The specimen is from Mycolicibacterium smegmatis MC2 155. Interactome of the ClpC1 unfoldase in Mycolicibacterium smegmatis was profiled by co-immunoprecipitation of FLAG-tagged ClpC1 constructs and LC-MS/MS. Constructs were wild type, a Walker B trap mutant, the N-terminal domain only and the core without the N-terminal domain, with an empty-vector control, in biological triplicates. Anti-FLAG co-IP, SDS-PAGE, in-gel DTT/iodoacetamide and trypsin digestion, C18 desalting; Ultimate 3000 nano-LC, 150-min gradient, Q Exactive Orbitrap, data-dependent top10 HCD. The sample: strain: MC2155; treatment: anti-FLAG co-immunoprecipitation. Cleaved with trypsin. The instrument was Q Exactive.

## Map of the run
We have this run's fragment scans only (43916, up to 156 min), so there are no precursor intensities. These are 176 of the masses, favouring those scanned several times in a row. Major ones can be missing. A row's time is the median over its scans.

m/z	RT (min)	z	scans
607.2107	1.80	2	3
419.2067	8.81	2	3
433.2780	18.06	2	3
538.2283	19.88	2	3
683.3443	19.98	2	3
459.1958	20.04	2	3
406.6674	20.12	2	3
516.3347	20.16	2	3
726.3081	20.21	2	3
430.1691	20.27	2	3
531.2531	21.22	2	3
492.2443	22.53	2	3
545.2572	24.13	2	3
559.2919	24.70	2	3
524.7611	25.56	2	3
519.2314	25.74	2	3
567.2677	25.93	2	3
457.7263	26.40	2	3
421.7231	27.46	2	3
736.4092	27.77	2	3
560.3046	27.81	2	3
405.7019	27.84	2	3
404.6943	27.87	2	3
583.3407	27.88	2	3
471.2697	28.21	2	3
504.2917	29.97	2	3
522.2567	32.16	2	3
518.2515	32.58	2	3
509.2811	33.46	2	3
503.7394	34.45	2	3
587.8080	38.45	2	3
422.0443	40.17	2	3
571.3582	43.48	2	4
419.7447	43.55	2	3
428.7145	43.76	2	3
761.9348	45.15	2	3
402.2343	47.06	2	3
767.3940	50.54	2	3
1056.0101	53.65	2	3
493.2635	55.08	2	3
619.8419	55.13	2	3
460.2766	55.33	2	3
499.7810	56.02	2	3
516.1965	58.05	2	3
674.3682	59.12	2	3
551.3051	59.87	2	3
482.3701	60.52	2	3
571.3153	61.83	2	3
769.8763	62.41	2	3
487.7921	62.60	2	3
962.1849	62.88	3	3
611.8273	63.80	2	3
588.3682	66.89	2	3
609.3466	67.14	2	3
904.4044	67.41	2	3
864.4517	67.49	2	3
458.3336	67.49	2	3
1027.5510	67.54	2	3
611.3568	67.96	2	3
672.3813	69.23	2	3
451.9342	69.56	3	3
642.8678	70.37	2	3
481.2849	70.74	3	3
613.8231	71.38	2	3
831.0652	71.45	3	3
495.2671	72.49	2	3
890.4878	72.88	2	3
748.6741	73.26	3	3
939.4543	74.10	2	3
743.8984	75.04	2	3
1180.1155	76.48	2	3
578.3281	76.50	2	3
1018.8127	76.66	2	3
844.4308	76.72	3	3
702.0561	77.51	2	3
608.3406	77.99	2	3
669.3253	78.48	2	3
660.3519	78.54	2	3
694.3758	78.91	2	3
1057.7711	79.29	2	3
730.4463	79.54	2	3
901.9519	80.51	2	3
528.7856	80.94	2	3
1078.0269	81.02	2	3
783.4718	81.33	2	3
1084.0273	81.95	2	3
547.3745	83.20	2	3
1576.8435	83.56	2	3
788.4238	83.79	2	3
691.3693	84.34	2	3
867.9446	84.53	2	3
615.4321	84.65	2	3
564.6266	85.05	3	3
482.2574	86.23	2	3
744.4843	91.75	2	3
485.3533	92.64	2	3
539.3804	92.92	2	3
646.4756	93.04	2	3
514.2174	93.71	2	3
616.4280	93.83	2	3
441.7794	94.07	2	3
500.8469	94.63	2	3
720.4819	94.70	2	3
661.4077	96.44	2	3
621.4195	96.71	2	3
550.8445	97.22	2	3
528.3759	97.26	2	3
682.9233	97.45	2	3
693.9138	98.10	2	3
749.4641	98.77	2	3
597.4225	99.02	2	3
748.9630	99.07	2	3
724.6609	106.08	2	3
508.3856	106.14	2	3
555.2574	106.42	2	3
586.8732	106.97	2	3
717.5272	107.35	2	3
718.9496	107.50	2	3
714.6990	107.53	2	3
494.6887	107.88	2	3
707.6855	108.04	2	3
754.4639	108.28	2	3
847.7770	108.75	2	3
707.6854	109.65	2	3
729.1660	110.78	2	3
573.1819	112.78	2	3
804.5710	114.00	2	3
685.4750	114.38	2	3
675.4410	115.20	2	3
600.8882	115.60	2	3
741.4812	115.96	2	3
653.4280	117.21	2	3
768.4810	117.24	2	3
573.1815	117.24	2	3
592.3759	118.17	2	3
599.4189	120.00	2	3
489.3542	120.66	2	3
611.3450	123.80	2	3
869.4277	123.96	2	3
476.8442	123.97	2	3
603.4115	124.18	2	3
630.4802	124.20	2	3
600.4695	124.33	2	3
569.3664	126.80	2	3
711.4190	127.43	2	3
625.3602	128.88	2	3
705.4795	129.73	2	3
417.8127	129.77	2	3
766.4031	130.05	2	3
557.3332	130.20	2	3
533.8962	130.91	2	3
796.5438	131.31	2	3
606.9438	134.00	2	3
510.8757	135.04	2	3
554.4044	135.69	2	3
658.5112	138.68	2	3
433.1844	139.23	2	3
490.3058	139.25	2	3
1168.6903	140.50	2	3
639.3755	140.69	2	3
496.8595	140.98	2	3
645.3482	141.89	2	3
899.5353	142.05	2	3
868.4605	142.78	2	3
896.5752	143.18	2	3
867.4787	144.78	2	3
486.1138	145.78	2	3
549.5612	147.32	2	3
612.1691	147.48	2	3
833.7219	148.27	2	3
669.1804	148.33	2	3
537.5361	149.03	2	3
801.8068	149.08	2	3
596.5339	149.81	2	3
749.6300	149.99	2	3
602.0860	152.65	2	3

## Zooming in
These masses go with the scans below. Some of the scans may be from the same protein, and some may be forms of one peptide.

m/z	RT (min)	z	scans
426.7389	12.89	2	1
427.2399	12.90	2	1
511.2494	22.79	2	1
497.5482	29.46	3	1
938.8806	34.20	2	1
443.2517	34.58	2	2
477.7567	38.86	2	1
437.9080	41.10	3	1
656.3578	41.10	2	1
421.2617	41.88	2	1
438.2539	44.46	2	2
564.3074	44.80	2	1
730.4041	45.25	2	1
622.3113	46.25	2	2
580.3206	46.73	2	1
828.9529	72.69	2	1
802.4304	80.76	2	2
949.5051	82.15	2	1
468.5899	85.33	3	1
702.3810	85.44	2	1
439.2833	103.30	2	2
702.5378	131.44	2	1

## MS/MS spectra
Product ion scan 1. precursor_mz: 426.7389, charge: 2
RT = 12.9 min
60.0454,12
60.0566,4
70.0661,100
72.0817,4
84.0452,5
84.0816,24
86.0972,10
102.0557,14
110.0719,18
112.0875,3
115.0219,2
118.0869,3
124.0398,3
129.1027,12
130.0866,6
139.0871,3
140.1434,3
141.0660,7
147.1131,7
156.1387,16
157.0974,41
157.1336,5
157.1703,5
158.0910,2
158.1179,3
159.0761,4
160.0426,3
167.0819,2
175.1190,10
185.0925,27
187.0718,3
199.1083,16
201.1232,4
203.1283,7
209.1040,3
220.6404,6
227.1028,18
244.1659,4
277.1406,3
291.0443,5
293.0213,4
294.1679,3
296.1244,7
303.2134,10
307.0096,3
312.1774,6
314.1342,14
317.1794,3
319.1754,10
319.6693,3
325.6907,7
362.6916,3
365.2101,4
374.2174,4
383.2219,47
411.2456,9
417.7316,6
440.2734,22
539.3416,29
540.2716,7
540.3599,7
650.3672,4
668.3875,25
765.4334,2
Proposed peptide: SPEVHRK
P(correct): 99%
From: Cytochrome bc1 complex Rieske iron-sulfur subunit (qcrA, I7GD61)
Peak labels:
- 60.0454: a1+
- 70.0661: imm P
- 72.0817: imm V
- 84.0452: imm E-H2O
- 84.0816: imm K-NH3
- 102.0557: imm E
- 110.0719: imm H
- 112.0875: imm R-NH3
- 129.1027: y1-H2O+
- 130.0866: y1-NH3+
- 147.1131: y1+
- 157.0974: a2+
- 167.0819: b2-H2O+
- 185.0925: b2+
- 199.1083: int. PE-CO
- 227.1028: int. PE
- 294.1679: int. HR
- 296.1244: b3-H2O+
- 303.2134: y2+
- 314.1342: b3+
- 325.6907: y5-H2O++
- 374.2174: y6-H2O++
- 383.2219: y6++
- 417.7316: precursor-H2O++
- 440.2734: y3+
- 539.3416: y4+
- 650.3672: y5-H2O+
- 668.3875: y5+
- 765.4334: y6+

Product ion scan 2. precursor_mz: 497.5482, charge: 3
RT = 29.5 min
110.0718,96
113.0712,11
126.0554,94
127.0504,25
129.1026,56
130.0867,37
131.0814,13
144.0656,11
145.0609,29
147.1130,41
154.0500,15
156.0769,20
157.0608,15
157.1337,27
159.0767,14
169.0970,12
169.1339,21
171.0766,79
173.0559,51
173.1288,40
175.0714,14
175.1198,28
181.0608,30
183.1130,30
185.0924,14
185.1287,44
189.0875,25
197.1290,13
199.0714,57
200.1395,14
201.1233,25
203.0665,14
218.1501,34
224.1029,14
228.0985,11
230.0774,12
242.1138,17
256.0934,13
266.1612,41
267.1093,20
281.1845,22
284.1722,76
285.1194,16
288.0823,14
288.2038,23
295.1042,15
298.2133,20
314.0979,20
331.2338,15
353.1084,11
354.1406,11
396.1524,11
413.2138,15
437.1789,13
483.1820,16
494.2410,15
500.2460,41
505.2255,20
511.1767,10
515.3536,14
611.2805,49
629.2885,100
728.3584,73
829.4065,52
Proposed peptide: ESDGDGTTVESEHK
P(correct): 99%
From: Cytochrome bc1 complex Rieske iron-sulfur subunit (qcrA, I7GD61)
Peak labels:
- 110.0718: imm H
- 129.1026: y1-H2O+
- 130.0867: y1-NH3+
- 147.1130: y1+
- 189.0875: a2+
- 199.0714: b2-H2O+
- 230.0774: int. GDG
- 242.1138: y4-NH3++
- 266.1612: y2-H2O+
- 284.1722: y2+
- 288.0823: int. DGD
- 314.0979: b3-H2O+
- 354.1406: int. SEH
- 413.2138: y3+
- 483.1820: int. ESEH
- 494.2410: y9++
- 500.2460: y4+
- 611.2805: y5-H2O+
- 629.2885: y5+
- 728.3584: y6+
- 829.4065: y7+

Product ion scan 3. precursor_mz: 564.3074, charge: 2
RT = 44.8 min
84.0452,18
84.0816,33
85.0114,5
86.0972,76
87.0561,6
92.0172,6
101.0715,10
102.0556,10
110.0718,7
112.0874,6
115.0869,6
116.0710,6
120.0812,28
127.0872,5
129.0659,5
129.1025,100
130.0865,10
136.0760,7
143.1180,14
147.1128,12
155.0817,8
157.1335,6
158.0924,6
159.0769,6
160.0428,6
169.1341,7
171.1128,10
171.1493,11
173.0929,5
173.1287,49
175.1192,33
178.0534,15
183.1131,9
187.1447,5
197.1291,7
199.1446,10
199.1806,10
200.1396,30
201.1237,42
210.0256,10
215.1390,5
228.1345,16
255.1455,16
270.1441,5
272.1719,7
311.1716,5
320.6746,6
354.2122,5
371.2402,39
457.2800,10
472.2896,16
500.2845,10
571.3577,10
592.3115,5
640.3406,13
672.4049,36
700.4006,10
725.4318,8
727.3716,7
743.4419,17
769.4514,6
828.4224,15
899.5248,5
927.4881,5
Proposed peptide: SLVTSPGDPVR
P(correct): 99%
From: Transcriptional regulator (MSMEG_2260, A0QUM4)
Peak labels:
- 86.0972: imm L/I
- 112.0874: imm R-NH3
- 158.0924: y1-NH3+
- 173.1287: a2+
- 175.1192: y1+
- 183.1131: b2-H2O+
- 201.1237: b2+
- 320.6746: y6++
- 354.2122: y3-NH3+
- 371.2402: y3+
- 640.3406: y6+
- 727.3716: y7+
- 828.4224: y8+
- 927.4881: y9+

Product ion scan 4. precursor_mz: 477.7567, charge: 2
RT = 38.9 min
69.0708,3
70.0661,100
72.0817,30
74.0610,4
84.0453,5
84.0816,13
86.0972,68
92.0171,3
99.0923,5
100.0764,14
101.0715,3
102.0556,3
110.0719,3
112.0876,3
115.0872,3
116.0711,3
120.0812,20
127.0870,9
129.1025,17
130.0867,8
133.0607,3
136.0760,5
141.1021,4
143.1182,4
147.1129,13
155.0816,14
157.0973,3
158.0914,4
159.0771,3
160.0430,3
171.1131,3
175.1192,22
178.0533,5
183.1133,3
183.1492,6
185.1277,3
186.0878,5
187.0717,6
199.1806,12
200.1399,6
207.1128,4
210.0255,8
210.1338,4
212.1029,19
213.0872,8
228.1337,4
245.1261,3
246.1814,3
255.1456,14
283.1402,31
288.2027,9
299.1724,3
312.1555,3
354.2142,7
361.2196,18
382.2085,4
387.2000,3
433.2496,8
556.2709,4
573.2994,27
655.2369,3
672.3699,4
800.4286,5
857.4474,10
Proposed peptide: PGGAVPDVSR
P(correct): 99%
From: RecBCD enzyme subunit RecD (recD, A0QS28)
Peak labels:
- 70.0661: imm P
- 72.0817: imm V
- 112.0876: imm R-NH3
- 127.0870: a2+
- 143.1182: int. AV-CO
- 155.0816: b2+
- 158.0914: y1-NH3+
- 171.1131: int. AV
- 175.1192: y1+
- 186.0878: int. GGA
- 212.1029: b3+
- 213.0872: int. PD
- 228.1337: int. GAV
- 245.1261: y2-NH3+
- 255.1456: a4+
- 283.1402: b4+
- 312.1555: int. VPD
- 354.2142: a5+
- 361.2196: y3+
- 382.2085: b5+
- 556.2709: y5-NH3+
- 573.2994: y5+
- 672.3699: y6+
- 800.4286: y8+
- 857.4474: y9+

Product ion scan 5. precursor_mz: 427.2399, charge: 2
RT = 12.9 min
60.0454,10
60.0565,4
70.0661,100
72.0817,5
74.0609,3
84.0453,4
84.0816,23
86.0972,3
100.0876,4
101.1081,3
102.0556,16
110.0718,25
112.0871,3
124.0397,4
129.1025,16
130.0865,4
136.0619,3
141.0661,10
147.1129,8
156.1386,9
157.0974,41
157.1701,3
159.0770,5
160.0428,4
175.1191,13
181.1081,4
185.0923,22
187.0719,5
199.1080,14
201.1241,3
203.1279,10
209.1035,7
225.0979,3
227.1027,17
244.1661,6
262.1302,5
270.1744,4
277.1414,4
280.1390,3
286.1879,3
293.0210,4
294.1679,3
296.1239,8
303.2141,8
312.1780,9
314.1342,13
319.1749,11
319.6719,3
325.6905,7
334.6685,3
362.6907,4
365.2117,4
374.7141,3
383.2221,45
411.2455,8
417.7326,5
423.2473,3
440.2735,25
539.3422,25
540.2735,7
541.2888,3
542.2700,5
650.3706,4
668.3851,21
Proposed peptide: SPEVHRK picked at isotope +1
P(correct): 99%
From: Cytochrome bc1 complex Rieske iron-sulfur subunit (qcrA, I7GD61)
Peak labels:
- 60.0454: a1+
- 70.0661: imm P
- 72.0817: imm V
- 84.0453: imm E-H2O
- 84.0816: imm K-NH3
- 101.1081: imm K
- 102.0556: imm E
- 110.0718: imm H
- 112.0871: imm R-NH3
- 129.1025: y1-H2O+
- 130.0865: y1-NH3+
- 147.1129: y1+
- 157.0974: a2+
- 185.0923: b2+
- 199.1080: int. PE-CO
- 227.1027: int. PE
- 270.1744: y4++
- 286.1879: y2-NH3+
- 294.1679: int. HR
- 296.1239: b3-H2O+
- 303.2141: y2+
- 314.1342: b3+
- 325.6905: y5-H2O++
- 383.2221: y6++
- 417.7326: precursor-H2O++
- 423.2473: y3-NH3+
- 440.2735: y3+
- 539.3422: y4+
- 650.3706: y5-H2O+
- 668.3851: y5+

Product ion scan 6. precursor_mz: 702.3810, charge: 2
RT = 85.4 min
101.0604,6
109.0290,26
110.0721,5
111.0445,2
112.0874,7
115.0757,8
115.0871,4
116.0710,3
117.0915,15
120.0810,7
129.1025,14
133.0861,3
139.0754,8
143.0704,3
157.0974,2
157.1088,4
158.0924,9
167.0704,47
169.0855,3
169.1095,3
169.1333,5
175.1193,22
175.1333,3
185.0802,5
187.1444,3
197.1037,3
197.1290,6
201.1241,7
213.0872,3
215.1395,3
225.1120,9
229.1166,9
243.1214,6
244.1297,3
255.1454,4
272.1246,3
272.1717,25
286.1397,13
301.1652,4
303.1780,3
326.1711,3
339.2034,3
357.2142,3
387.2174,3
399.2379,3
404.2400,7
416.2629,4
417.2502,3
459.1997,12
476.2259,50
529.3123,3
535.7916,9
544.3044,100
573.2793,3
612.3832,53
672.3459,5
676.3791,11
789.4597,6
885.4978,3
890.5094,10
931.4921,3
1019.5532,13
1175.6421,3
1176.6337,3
Proposed peptide: IDGVETIFKEPR
P(correct): 99%
From: Cytochrome bc1 complex Rieske iron-sulfur subunit (qcrA, I7GD61)
Peak labels:
- 112.0874: imm R-NH3
- 120.0810: imm F
- 157.1088: y1-H2O+
- 158.0924: y1-NH3+
- 175.1193: y1+
- 201.1241: a2+
- 229.1166: b2+
- 255.1454: y2-NH3+
- 272.1246: int. DGV
- 272.1717: y2+
- 286.1397: b3+
- 529.3123: y4+
- 676.3791: y5+
- 789.4597: y6+
- 890.5094: y7+
- 1019.5532: y8+
- 1175.6421: y10+

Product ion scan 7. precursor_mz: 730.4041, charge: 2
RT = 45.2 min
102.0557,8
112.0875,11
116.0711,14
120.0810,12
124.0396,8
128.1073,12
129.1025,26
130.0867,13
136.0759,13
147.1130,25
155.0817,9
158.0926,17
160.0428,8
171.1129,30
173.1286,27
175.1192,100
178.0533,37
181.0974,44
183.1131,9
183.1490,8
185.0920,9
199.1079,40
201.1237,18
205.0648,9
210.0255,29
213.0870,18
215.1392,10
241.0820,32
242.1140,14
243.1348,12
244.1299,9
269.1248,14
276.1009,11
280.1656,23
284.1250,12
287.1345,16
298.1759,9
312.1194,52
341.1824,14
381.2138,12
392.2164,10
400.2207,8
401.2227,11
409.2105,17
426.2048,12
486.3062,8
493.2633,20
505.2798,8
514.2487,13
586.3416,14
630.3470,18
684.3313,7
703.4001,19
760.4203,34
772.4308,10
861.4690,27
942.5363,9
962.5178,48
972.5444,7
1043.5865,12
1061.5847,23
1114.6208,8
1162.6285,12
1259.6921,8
Proposed peptide: VTPTVTTGPITGSTK
P(correct): 99%
From: Phosphomethylpyrimidine synthase (thiC, I7FX25)
Peak labels:
- 129.1025: y1-H2O+
- 130.0867: y1-NH3+
- 147.1130: y1+
- 173.1286: a2+
- 183.1131: b2-H2O+
- 201.1237: b2+
- 280.1656: b3-H2O+
- 298.1759: b3+
- 381.2138: b4-H2O+
- 392.2164: y4+
- 493.2633: y5+
- 630.3470: y13++
- 703.4001: y7+
- 760.4203: y8+
- 861.4690: y9+
- 962.5178: y10+
- 1061.5847: y11+
- 1162.6285: y12+
- 1259.6921: y13+

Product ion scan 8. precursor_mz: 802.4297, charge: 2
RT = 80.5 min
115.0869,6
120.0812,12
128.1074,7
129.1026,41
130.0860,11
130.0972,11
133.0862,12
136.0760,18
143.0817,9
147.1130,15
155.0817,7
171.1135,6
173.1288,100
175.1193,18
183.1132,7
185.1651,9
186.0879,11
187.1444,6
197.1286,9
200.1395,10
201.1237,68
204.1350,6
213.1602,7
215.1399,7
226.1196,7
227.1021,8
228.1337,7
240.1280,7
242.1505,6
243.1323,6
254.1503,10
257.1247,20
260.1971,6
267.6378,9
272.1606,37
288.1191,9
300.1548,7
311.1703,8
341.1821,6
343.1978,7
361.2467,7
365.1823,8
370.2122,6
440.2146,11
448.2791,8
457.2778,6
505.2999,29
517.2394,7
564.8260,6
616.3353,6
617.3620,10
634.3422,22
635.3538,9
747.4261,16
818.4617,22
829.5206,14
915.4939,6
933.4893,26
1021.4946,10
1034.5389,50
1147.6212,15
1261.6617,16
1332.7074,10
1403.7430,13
Proposed peptide: TVAANLTDALEGSTLK
P(correct): 99%
From: Cytochrome bc1 complex Rieske iron-sulfur subunit (qcrA, I7GD61)
Peak labels:
- 115.0869: int. AA-CO
- 129.1026: y1-H2O+
- 130.0860: y1-NH3+
- 143.0817: int. AA
- 147.1130: y1+
- 171.1135: int. VA
- 173.1288: a2+
- 183.1132: b2-H2O+
- 186.0879: int. AN
- 187.1444: int. LT-CO
- 197.1286: int. LT-H2O
- 200.1395: int. NL-CO
- 201.1237: b2+
- 215.1399: int. LT
- 228.1337: int. NL
- 242.1505: int. VAA
- 243.1323: int. LE
- 254.1503: b3-H2O+
- 257.1247: int. AAN
- 260.1971: y2+
- 272.1606: b3+
- 288.1191: int. TDA
- 300.1548: int. DAL
- 343.1978: b4+
- 361.2467: y3+
- 370.2122: int. AANL
- 440.2146: b5-NH3+
- 448.2791: y4+
- 505.2999: y5+
- 616.3353: y6-H2O+
- 634.3422: y6+
- 747.4261: y7+
- 818.4617: y8+
- 933.4893: y9+
- 1034.5389: y10+
- 1147.6212: y11+
- 1261.6617: y12+
- 1332.7074: y13+
- 1403.7430: y14+

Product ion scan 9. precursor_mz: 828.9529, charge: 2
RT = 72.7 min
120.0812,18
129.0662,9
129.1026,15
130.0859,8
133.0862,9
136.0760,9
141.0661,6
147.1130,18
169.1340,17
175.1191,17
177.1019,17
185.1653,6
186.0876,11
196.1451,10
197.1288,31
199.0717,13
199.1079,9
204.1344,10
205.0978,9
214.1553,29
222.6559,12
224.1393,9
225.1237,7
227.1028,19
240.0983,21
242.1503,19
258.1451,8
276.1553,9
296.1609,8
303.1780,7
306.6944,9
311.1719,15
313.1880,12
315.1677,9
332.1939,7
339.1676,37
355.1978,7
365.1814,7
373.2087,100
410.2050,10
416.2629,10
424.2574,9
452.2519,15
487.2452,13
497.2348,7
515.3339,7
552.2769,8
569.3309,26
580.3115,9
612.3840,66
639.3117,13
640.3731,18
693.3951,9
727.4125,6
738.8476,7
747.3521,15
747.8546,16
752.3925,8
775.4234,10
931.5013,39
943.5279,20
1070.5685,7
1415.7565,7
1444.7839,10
Proposed peptide: QLANSSIGFVAPVPEK
P(correct): 99%
From: Hydrolase (MSMEI_1913, I7FA22)
Peak labels:
- 120.0812: imm F
- 129.1026: y1-H2O+
- 130.0859: y1-NH3+
- 147.1130: y1+
- 214.1553: a2+
- 224.1393: b2-H2O+
- 225.1237: b2-NH3+
- 242.1503: b2+
- 258.1451: y2-H2O+
- 276.1553: y2+
- 296.1609: b3-NH3+
- 313.1880: b3+
- 355.1978: y3-H2O+
- 373.2087: y3+
- 410.2050: b4-NH3+
- 497.2348: b5-NH3+
- 569.3309: y5+
- 640.3731: y6+
- 943.5279: y9+
- 1070.5685: b11-H2O+
- 1415.7565: y14+

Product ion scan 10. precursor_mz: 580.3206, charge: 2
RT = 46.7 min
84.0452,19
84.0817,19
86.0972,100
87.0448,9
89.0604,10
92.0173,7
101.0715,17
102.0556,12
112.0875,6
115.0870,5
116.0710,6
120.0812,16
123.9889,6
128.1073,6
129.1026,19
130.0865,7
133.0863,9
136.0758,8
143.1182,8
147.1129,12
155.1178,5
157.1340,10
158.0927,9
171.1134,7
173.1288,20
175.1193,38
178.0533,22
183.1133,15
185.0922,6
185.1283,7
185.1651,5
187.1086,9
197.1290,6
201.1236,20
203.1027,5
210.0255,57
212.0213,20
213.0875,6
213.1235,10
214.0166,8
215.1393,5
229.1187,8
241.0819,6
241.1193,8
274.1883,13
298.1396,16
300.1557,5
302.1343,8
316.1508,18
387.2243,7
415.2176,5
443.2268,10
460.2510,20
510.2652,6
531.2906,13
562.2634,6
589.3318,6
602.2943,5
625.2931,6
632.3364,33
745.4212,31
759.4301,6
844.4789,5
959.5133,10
Proposed peptide: LSDVLTAPSTR
P(correct): 99%
From: DNA translocase FtsK (MSMEG_2690, A0QVT6)
Peak labels:
- 86.0972: imm L/I
- 112.0875: imm R-NH3
- 158.0927: y1-NH3+
- 173.1288: a2+
- 175.1193: y1+
- 183.1133: b2-H2O+
- 185.0922: int. PS
- 197.1290: int. LT-H2O
- 201.1236: b2+
- 215.1393: int. LT
- 298.1396: b3-H2O+
- 302.1343: int. SDV
- 316.1508: b3+
- 387.2243: a4+
- 415.2176: b4+
- 443.2268: y4-NH3+
- 460.2510: y4+
- 531.2906: y5+
- 632.3364: y6+
- 745.4212: y7+
- 959.5133: y9+

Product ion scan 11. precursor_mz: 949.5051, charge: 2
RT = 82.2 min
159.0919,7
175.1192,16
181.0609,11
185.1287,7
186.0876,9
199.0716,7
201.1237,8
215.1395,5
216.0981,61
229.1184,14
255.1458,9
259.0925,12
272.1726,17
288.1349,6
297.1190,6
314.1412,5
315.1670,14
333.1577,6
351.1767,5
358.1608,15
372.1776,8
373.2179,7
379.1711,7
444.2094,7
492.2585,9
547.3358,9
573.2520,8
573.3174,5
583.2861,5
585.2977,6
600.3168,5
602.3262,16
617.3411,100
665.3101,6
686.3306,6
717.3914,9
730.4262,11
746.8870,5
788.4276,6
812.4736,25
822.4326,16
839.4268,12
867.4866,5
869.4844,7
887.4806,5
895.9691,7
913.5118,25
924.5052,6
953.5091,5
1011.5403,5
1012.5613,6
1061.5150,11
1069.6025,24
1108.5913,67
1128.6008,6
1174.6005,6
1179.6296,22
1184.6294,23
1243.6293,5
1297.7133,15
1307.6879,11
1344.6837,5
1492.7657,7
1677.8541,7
Proposed peptide: LAETWLDGVTPLPAGTTR
P(correct): 99%
From: Hydrolase (MSMEI_1913, I7FA22)
Peak labels:
- 159.0919: imm W
- 175.1192: y1+
- 185.1287: b2+
- 583.2861: b5-H2O+
- 585.2977: y6-NH3+
- 602.3262: y6+
- 913.5118: y9+
- 1069.6025: y11+
- 1184.6294: y12+
- 1297.7133: y13+

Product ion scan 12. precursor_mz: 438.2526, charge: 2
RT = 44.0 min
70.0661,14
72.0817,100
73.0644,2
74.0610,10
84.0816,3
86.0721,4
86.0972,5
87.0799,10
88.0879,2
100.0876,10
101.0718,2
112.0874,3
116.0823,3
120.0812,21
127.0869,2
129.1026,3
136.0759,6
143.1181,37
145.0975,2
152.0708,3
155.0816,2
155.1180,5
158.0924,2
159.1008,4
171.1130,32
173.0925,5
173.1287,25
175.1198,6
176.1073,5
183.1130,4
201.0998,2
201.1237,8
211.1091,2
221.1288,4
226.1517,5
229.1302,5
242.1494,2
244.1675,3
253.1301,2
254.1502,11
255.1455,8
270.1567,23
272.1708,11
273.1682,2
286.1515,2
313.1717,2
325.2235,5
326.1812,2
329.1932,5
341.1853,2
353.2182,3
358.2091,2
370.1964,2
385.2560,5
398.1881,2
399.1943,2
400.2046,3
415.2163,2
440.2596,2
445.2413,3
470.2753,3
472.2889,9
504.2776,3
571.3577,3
Proposed peptide: not identified

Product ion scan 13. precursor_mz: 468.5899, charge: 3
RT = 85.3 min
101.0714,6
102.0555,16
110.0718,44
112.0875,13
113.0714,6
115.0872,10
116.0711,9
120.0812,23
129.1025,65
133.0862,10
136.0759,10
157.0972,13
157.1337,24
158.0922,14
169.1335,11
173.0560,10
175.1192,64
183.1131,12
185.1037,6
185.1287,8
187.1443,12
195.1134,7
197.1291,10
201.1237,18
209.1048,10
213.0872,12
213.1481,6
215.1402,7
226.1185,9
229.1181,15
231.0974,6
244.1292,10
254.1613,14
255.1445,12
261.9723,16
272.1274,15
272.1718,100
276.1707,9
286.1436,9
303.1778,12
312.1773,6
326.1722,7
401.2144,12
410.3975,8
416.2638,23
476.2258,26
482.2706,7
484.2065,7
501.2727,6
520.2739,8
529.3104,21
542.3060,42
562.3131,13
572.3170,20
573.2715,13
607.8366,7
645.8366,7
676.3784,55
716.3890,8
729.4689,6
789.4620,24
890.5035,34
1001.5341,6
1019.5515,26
Same neutral mass as scan 6, in a different charge state and at about the same time. The peaks in common include scan 6's b3+, y1+, y2+, y4+, y5+, y6+, y7+ and y8+.
Proposed peptide: IDGVETIFKEPR
P(correct): 99%
From: Cytochrome bc1 complex Rieske iron-sulfur subunit (qcrA, I7GD61)
Peak labels:
- 102.0555: imm E
- 112.0875: imm R-NH3
- 120.0812: imm F
- 129.1025: int. GV-CO
- 157.0972: int. GV
- 158.0922: y1-NH3+
- 173.0560: int. DG
- 175.1192: y1+
- 187.1443: int. TI-CO
- 197.1291: int. TI-H2O
- 201.1237: a2+
- 213.0872: int. ET-H2O
- 215.1402: int. TI
- 229.1181: b2+
- 231.0974: int. ET
- 254.1613: y2-H2O+
- 255.1445: y2-NH3+
- 272.1718: y2+
- 276.1707: int. FK
- 286.1436: b3+
- 401.2144: y3+
- 501.2727: y8-H2O++
- 529.3104: y4+
- 645.8366: y11++
- 676.3784: y5+
- 789.4620: y6+
- 890.5035: y7+
- 1001.5341: y8-H2O+
- 1019.5515: y8+

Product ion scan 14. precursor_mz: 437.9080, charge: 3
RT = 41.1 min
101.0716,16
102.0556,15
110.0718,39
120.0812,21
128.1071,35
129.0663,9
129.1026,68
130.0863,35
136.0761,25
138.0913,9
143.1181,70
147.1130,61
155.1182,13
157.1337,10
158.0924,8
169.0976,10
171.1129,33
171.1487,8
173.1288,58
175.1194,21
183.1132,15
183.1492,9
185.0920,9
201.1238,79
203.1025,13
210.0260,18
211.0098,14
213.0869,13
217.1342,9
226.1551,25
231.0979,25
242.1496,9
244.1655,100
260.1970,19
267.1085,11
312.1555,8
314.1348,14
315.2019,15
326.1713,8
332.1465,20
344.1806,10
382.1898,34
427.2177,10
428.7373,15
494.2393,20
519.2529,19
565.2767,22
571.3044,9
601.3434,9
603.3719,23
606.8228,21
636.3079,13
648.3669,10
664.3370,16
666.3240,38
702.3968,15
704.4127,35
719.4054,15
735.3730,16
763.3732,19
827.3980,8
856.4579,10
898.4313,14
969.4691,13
Proposed peptide: VAGVEHAAVYAPK
P(correct): 99%
From: 3-oxoacyl-(Acyl-carrier-protein) synthase 1 KasA (kasA, I7FPP0)
Peak labels:
- 102.0556: imm E
- 110.0718: imm H
- 129.1026: y1-H2O+
- 130.0863: y1-NH3+
- 136.0761: imm Y
- 143.1181: a2+
- 147.1130: y1+
- 171.1129: b2+
- 226.1551: y2-H2O+
- 242.1496: int. AAV
- 244.1655: y2+
- 315.2019: y3+
- 428.7373: y8++
- 571.3044: y11++
- 606.8228: y12++
- 648.3669: y6+
- 664.3370: b7+
- 719.4054: y7+
- 735.3730: b8+
- 856.4579: y8+

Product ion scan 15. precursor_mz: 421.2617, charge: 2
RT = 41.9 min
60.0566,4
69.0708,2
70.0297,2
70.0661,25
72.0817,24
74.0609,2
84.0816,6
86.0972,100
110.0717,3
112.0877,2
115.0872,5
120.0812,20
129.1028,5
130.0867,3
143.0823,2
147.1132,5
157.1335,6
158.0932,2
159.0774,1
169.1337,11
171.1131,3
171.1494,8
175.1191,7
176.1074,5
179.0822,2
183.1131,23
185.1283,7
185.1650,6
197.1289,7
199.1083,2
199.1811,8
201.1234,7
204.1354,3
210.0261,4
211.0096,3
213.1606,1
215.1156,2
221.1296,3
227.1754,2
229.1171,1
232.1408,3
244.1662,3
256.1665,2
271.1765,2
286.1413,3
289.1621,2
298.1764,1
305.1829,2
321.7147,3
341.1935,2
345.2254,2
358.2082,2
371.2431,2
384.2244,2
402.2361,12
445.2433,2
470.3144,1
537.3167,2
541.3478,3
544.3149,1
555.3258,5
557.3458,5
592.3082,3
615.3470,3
Proposed peptide: LLVNPTGK
P(correct): 45%
Also possible: IALAAPTGK [20%]; something else [35%]
Different peptides fit this precursor.
Peak labels (top candidate):
- 70.0661: imm P
- 72.0817: imm V
- 74.0609: imm T
- 84.0816: imm K-NH3
- 86.0972: imm L/I
- 129.1028: y1-H2O+
- 130.0867: y1-NH3+
- 147.1132: y1+
- 159.0774: int. TG
- 171.1131: int. PT-CO
- 185.1650: int. LV-CO
- 199.1083: int. PT
- 199.1811: a2+
- 204.1354: y2+
- 213.1606: int. LV
- 227.1754: b2+
- 305.1829: y3+
- 384.2244: y4-H2O+
- 402.2361: y4+
- 615.3470: y6+

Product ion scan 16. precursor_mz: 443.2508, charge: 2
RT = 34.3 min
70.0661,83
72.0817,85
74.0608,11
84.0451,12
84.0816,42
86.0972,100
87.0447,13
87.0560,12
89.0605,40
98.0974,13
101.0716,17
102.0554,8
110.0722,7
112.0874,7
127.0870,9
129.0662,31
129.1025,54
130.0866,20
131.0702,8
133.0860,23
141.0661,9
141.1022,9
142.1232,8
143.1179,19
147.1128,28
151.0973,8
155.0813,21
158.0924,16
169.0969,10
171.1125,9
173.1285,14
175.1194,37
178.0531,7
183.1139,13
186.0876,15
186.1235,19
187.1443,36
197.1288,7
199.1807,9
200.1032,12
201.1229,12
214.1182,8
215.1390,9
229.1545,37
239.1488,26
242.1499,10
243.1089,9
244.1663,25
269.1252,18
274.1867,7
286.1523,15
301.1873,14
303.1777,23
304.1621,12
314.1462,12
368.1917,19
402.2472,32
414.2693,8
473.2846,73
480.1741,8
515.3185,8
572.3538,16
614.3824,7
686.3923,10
Proposed peptide: AGANVAVAGR
P(correct): 99%
From: Short-chain dehydrogenase/reductase SDR (MSMEI_0763, I7FEB9)
Peak labels:
- 72.0817: imm V
- 87.0560: imm N
- 101.0716: a2+
- 112.0874: imm R-NH3
- 129.0662: b2+
- 158.0924: y1-NH3+
- 175.1194: y1+
- 200.1032: b3+
- 242.1499: int. AVA
- 243.1089: int. GAN
- 286.1523: y3-NH3+
- 303.1777: y3+
- 314.1462: b4+
- 402.2472: y4+
- 473.2846: y5+
- 572.3538: y6+
- 686.3923: y7+

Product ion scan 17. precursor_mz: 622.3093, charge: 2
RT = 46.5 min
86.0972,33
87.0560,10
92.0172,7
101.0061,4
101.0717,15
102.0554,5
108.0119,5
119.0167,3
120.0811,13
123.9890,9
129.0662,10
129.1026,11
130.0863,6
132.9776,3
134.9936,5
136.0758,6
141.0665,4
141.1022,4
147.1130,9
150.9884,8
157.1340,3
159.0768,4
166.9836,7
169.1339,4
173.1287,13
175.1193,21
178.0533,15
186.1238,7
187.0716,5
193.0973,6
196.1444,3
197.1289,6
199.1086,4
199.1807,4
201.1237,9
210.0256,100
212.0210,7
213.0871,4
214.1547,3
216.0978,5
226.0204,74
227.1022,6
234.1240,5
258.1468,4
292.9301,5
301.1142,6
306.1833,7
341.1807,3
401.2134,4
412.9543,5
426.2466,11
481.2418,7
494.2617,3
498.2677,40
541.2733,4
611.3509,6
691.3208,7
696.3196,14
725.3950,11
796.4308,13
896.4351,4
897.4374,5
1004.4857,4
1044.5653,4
Proposed peptide: ADNFANIPPER
P(correct): 99%
From: Superoxide dismutase [Cu-Zn] (sodC, A0QQQ1)
Peak labels:
- 86.0972: imm L/I
- 87.0560: imm N
- 102.0554: imm E
- 120.0811: imm F
- 159.0768: a2+
- 175.1193: y1+
- 187.0716: b2+
- 301.1142: b3+
- 306.1833: y5++
- 401.2134: y3+
- 481.2418: y4-NH3+
- 498.2677: y4+
- 611.3509: y5+
- 725.3950: y6+
- 796.4308: y7+

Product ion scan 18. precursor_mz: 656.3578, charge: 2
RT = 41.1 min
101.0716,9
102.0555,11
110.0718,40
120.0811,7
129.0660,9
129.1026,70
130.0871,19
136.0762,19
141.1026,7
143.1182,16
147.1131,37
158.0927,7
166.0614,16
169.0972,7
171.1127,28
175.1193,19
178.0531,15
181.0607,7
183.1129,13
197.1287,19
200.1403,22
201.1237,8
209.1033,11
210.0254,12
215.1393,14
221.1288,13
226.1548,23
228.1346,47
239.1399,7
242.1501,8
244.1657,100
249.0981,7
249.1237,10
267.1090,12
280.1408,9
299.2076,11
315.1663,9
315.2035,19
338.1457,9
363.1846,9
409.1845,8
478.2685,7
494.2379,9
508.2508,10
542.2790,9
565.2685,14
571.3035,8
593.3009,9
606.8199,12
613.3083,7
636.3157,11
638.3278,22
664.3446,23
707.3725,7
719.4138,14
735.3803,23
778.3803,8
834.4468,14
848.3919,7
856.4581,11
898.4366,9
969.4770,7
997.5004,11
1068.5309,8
The same neutral mass as scan 14, at another charge and at about the same time. Shared peaks include scan 14's b8+, y1+, y2+, y3+, y7+, y8+, y11++ and y12++.
Proposed peptide: VAGVEHAAVYAPK
P(correct): 99%
From: 3-oxoacyl-(Acyl-carrier-protein) synthase 1 KasA (kasA, I7FPP0)
Peak labels:
- 101.0716: int. AG-CO
- 102.0555: imm E
- 110.0718: imm H
- 129.0660: int. AG
- 129.1026: y1-H2O+
- 130.0871: y1-NH3+
- 136.0762: imm Y
- 141.1026: int. AP-CO
- 143.1182: a2+
- 147.1131: y1+
- 169.0972: int. AP
- 171.1127: b2+
- 200.1403: a3+
- 209.1033: int. HA
- 226.1548: y2-H2O+
- 228.1346: b3+
- 242.1501: int. AAV
- 244.1657: y2+
- 249.0981: int. EH-H2O
- 267.1090: int. EH
- 280.1408: int. HAA
- 315.2035: y3+
- 338.1457: int. EHA
- 409.1845: int. EHAA
- 478.2685: y4+
- 571.3035: y11++
- 593.3009: b6+
- 606.8199: y12++
- 664.3446: b7+
- 719.4138: y7+
- 735.3803: b8+
- 834.4468: b9+
- 856.4581: y8+
- 997.5004: b10+
- 1068.5309: b11+

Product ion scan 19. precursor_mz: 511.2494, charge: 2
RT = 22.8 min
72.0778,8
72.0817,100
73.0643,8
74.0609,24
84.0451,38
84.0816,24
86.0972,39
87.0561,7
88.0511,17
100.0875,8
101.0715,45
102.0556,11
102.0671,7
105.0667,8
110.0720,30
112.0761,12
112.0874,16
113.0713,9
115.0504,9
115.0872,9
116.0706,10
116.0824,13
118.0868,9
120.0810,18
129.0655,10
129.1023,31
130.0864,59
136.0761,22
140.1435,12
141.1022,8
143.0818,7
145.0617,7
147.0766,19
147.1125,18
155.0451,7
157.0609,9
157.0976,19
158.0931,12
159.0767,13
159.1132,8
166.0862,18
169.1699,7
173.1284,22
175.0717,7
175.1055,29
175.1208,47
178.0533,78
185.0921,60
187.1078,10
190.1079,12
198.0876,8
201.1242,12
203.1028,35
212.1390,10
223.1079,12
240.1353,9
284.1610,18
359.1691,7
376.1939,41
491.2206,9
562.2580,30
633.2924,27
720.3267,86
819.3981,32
Proposed peptide: TTVSAADNSR
P(correct): 99%
From: Large ribosomal subunit protein bL35 (rpmI, A0QYU7)
Peak labels:
- 72.0817: imm V
- 74.0609: a1+
- 87.0561: imm N
- 112.0874: imm R-NH3
- 115.0872: int. AA-CO
- 143.0818: int. AA
- 158.0931: y1-NH3+
- 159.0767: int. SA
- 159.1132: int. VS-CO
- 173.1284: int. TV-CO
- 175.1055: a2+
- 175.1208: y1+
- 185.0921: b2-H2O+
- 187.1078: int. VS
- 201.1242: int. TV
- 203.1028: b2+
- 284.1610: b3-H2O+
- 359.1691: y3-NH3+
- 376.1939: y3+
- 491.2206: y4+
- 562.2580: y5+
- 633.2924: y6+
- 720.3267: y7+
- 819.3981: y8+

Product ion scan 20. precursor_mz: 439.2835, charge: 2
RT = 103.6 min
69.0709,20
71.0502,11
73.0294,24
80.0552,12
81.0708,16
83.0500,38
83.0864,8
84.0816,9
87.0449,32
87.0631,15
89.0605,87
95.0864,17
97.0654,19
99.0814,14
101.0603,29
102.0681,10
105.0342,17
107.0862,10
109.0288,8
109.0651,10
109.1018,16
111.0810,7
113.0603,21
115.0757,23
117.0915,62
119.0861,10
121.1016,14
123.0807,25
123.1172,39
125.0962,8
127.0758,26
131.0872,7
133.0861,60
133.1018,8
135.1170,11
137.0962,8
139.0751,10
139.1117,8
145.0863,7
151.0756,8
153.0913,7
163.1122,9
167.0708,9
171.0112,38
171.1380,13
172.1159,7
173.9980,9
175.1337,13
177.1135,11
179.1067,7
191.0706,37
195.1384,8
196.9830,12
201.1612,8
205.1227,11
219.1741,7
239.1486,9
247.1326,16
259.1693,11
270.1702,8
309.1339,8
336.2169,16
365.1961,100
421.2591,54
Proposed peptide: none found

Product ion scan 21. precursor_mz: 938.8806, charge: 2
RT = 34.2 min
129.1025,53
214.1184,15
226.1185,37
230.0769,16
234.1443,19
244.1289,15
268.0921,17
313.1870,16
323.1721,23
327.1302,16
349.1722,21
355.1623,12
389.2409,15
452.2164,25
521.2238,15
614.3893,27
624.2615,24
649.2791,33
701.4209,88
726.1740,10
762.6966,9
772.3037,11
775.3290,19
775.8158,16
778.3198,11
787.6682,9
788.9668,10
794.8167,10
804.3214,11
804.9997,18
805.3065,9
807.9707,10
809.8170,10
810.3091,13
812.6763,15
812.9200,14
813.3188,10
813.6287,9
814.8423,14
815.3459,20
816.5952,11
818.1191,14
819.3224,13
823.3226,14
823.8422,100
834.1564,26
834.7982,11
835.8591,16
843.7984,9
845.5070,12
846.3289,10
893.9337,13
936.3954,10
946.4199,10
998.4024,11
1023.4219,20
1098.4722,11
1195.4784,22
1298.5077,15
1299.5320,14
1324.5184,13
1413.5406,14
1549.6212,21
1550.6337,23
Proposed peptide: NDPPQEGDSGTEGAGDDKS picked at isotope +1
P(correct): 99%
From: Hydrolase (MSMEI_1913, I7FA22)
Peak labels:
- 230.0769: b2+
- 234.1443: y2+
- 323.1721: int. PPQ
- 327.1302: b3+
- 349.1722: y3+
- 355.1623: int. PQE
- 452.2164: int. PPQE
- 521.2238: y5+
- 624.2615: int. PPQEGD
- 649.2791: y7+
- 775.3290: y16++
- 778.3198: y8+
- 814.8423: y17-H2O++
- 815.3459: y17-H2O++ M+1
- 823.8422: y17++
- 936.3954: y10+
- 1023.4219: y11+
- 1195.4784: y13+
- 1324.5184: y14+
- 1549.6212: y16+
- 1550.6337: y16+ M+1

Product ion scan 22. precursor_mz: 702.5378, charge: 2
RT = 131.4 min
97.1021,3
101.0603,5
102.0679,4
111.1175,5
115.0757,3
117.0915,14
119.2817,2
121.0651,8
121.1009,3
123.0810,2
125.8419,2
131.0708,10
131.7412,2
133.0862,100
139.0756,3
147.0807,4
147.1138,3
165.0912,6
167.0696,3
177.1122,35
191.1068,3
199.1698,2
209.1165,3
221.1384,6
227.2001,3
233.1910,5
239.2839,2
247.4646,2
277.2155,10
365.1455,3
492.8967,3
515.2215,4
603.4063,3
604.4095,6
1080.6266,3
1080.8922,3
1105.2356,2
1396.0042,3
Proposed peptide: not identified

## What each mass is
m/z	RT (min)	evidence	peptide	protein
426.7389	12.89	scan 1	SPEVHRK	qcrA
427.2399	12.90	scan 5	SPEVHRK picked at isotope +1	qcrA
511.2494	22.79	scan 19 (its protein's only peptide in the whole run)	TTVSAADNSR	rpmI (rests on one peptide)
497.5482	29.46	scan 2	ESDGDGTTVESEHK	qcrA
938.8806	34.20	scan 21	NDPPQEGDSGTEGAGDDKS picked at isotope +1	Hydrolase (I7FA22)
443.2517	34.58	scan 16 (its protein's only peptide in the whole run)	AGANVAVAGR	Short-chain dehydrogenase/reductase SDR (I7FEB9) (rests on one peptide)
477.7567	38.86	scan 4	PGGAVPDVSR	recD
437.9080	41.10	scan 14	VAGVEHAAVYAPK	kasA
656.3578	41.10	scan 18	VAGVEHAAVYAPK	kasA
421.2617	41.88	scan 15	LLVNPTGK (only a guess)	-
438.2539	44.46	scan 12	unlabelled	-
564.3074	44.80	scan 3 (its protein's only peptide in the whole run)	SLVTSPGDPVR	Transcriptional regulator (A0QUM4) (rests on one peptide)
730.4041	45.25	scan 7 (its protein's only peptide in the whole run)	VTPTVTTGPITGSTK	thiC (rests on one peptide)
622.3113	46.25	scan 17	ADNFANIPPER	sodC
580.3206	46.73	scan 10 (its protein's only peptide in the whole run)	LSDVLTAPSTR	DNA translocase FtsK (A0QVT6) (rests on one peptide)
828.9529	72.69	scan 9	QLANSSIGFVAPVPEK	Hydrolase (I7FA22)
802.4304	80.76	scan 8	TVAANLTDALEGSTLK	qcrA
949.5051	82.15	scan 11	LAETWLDGVTPLPAGTTR	Hydrolase (I7FA22)
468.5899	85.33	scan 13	IDGVETIFKEPR	qcrA
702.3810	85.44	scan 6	IDGVETIFKEPR	qcrA
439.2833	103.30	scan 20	unlabelled	-
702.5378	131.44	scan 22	unlabelled	-

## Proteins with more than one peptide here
- Scans 1, 2, 5, 6, 8 and 13: 4 peptides of Cytochrome bc1 complex Rieske iron-sulfur subunit (qcrA, I7GD61). These scans cover residues 62-73, 169-191 and 287-300 of its 421 residues.
- Scans 9, 11 and 21: 3 peptides of Hydrolase (MSMEI_1913, I7FA22). These scans cover residues 91-106, 117-134 and 457-475 of its 475 residues.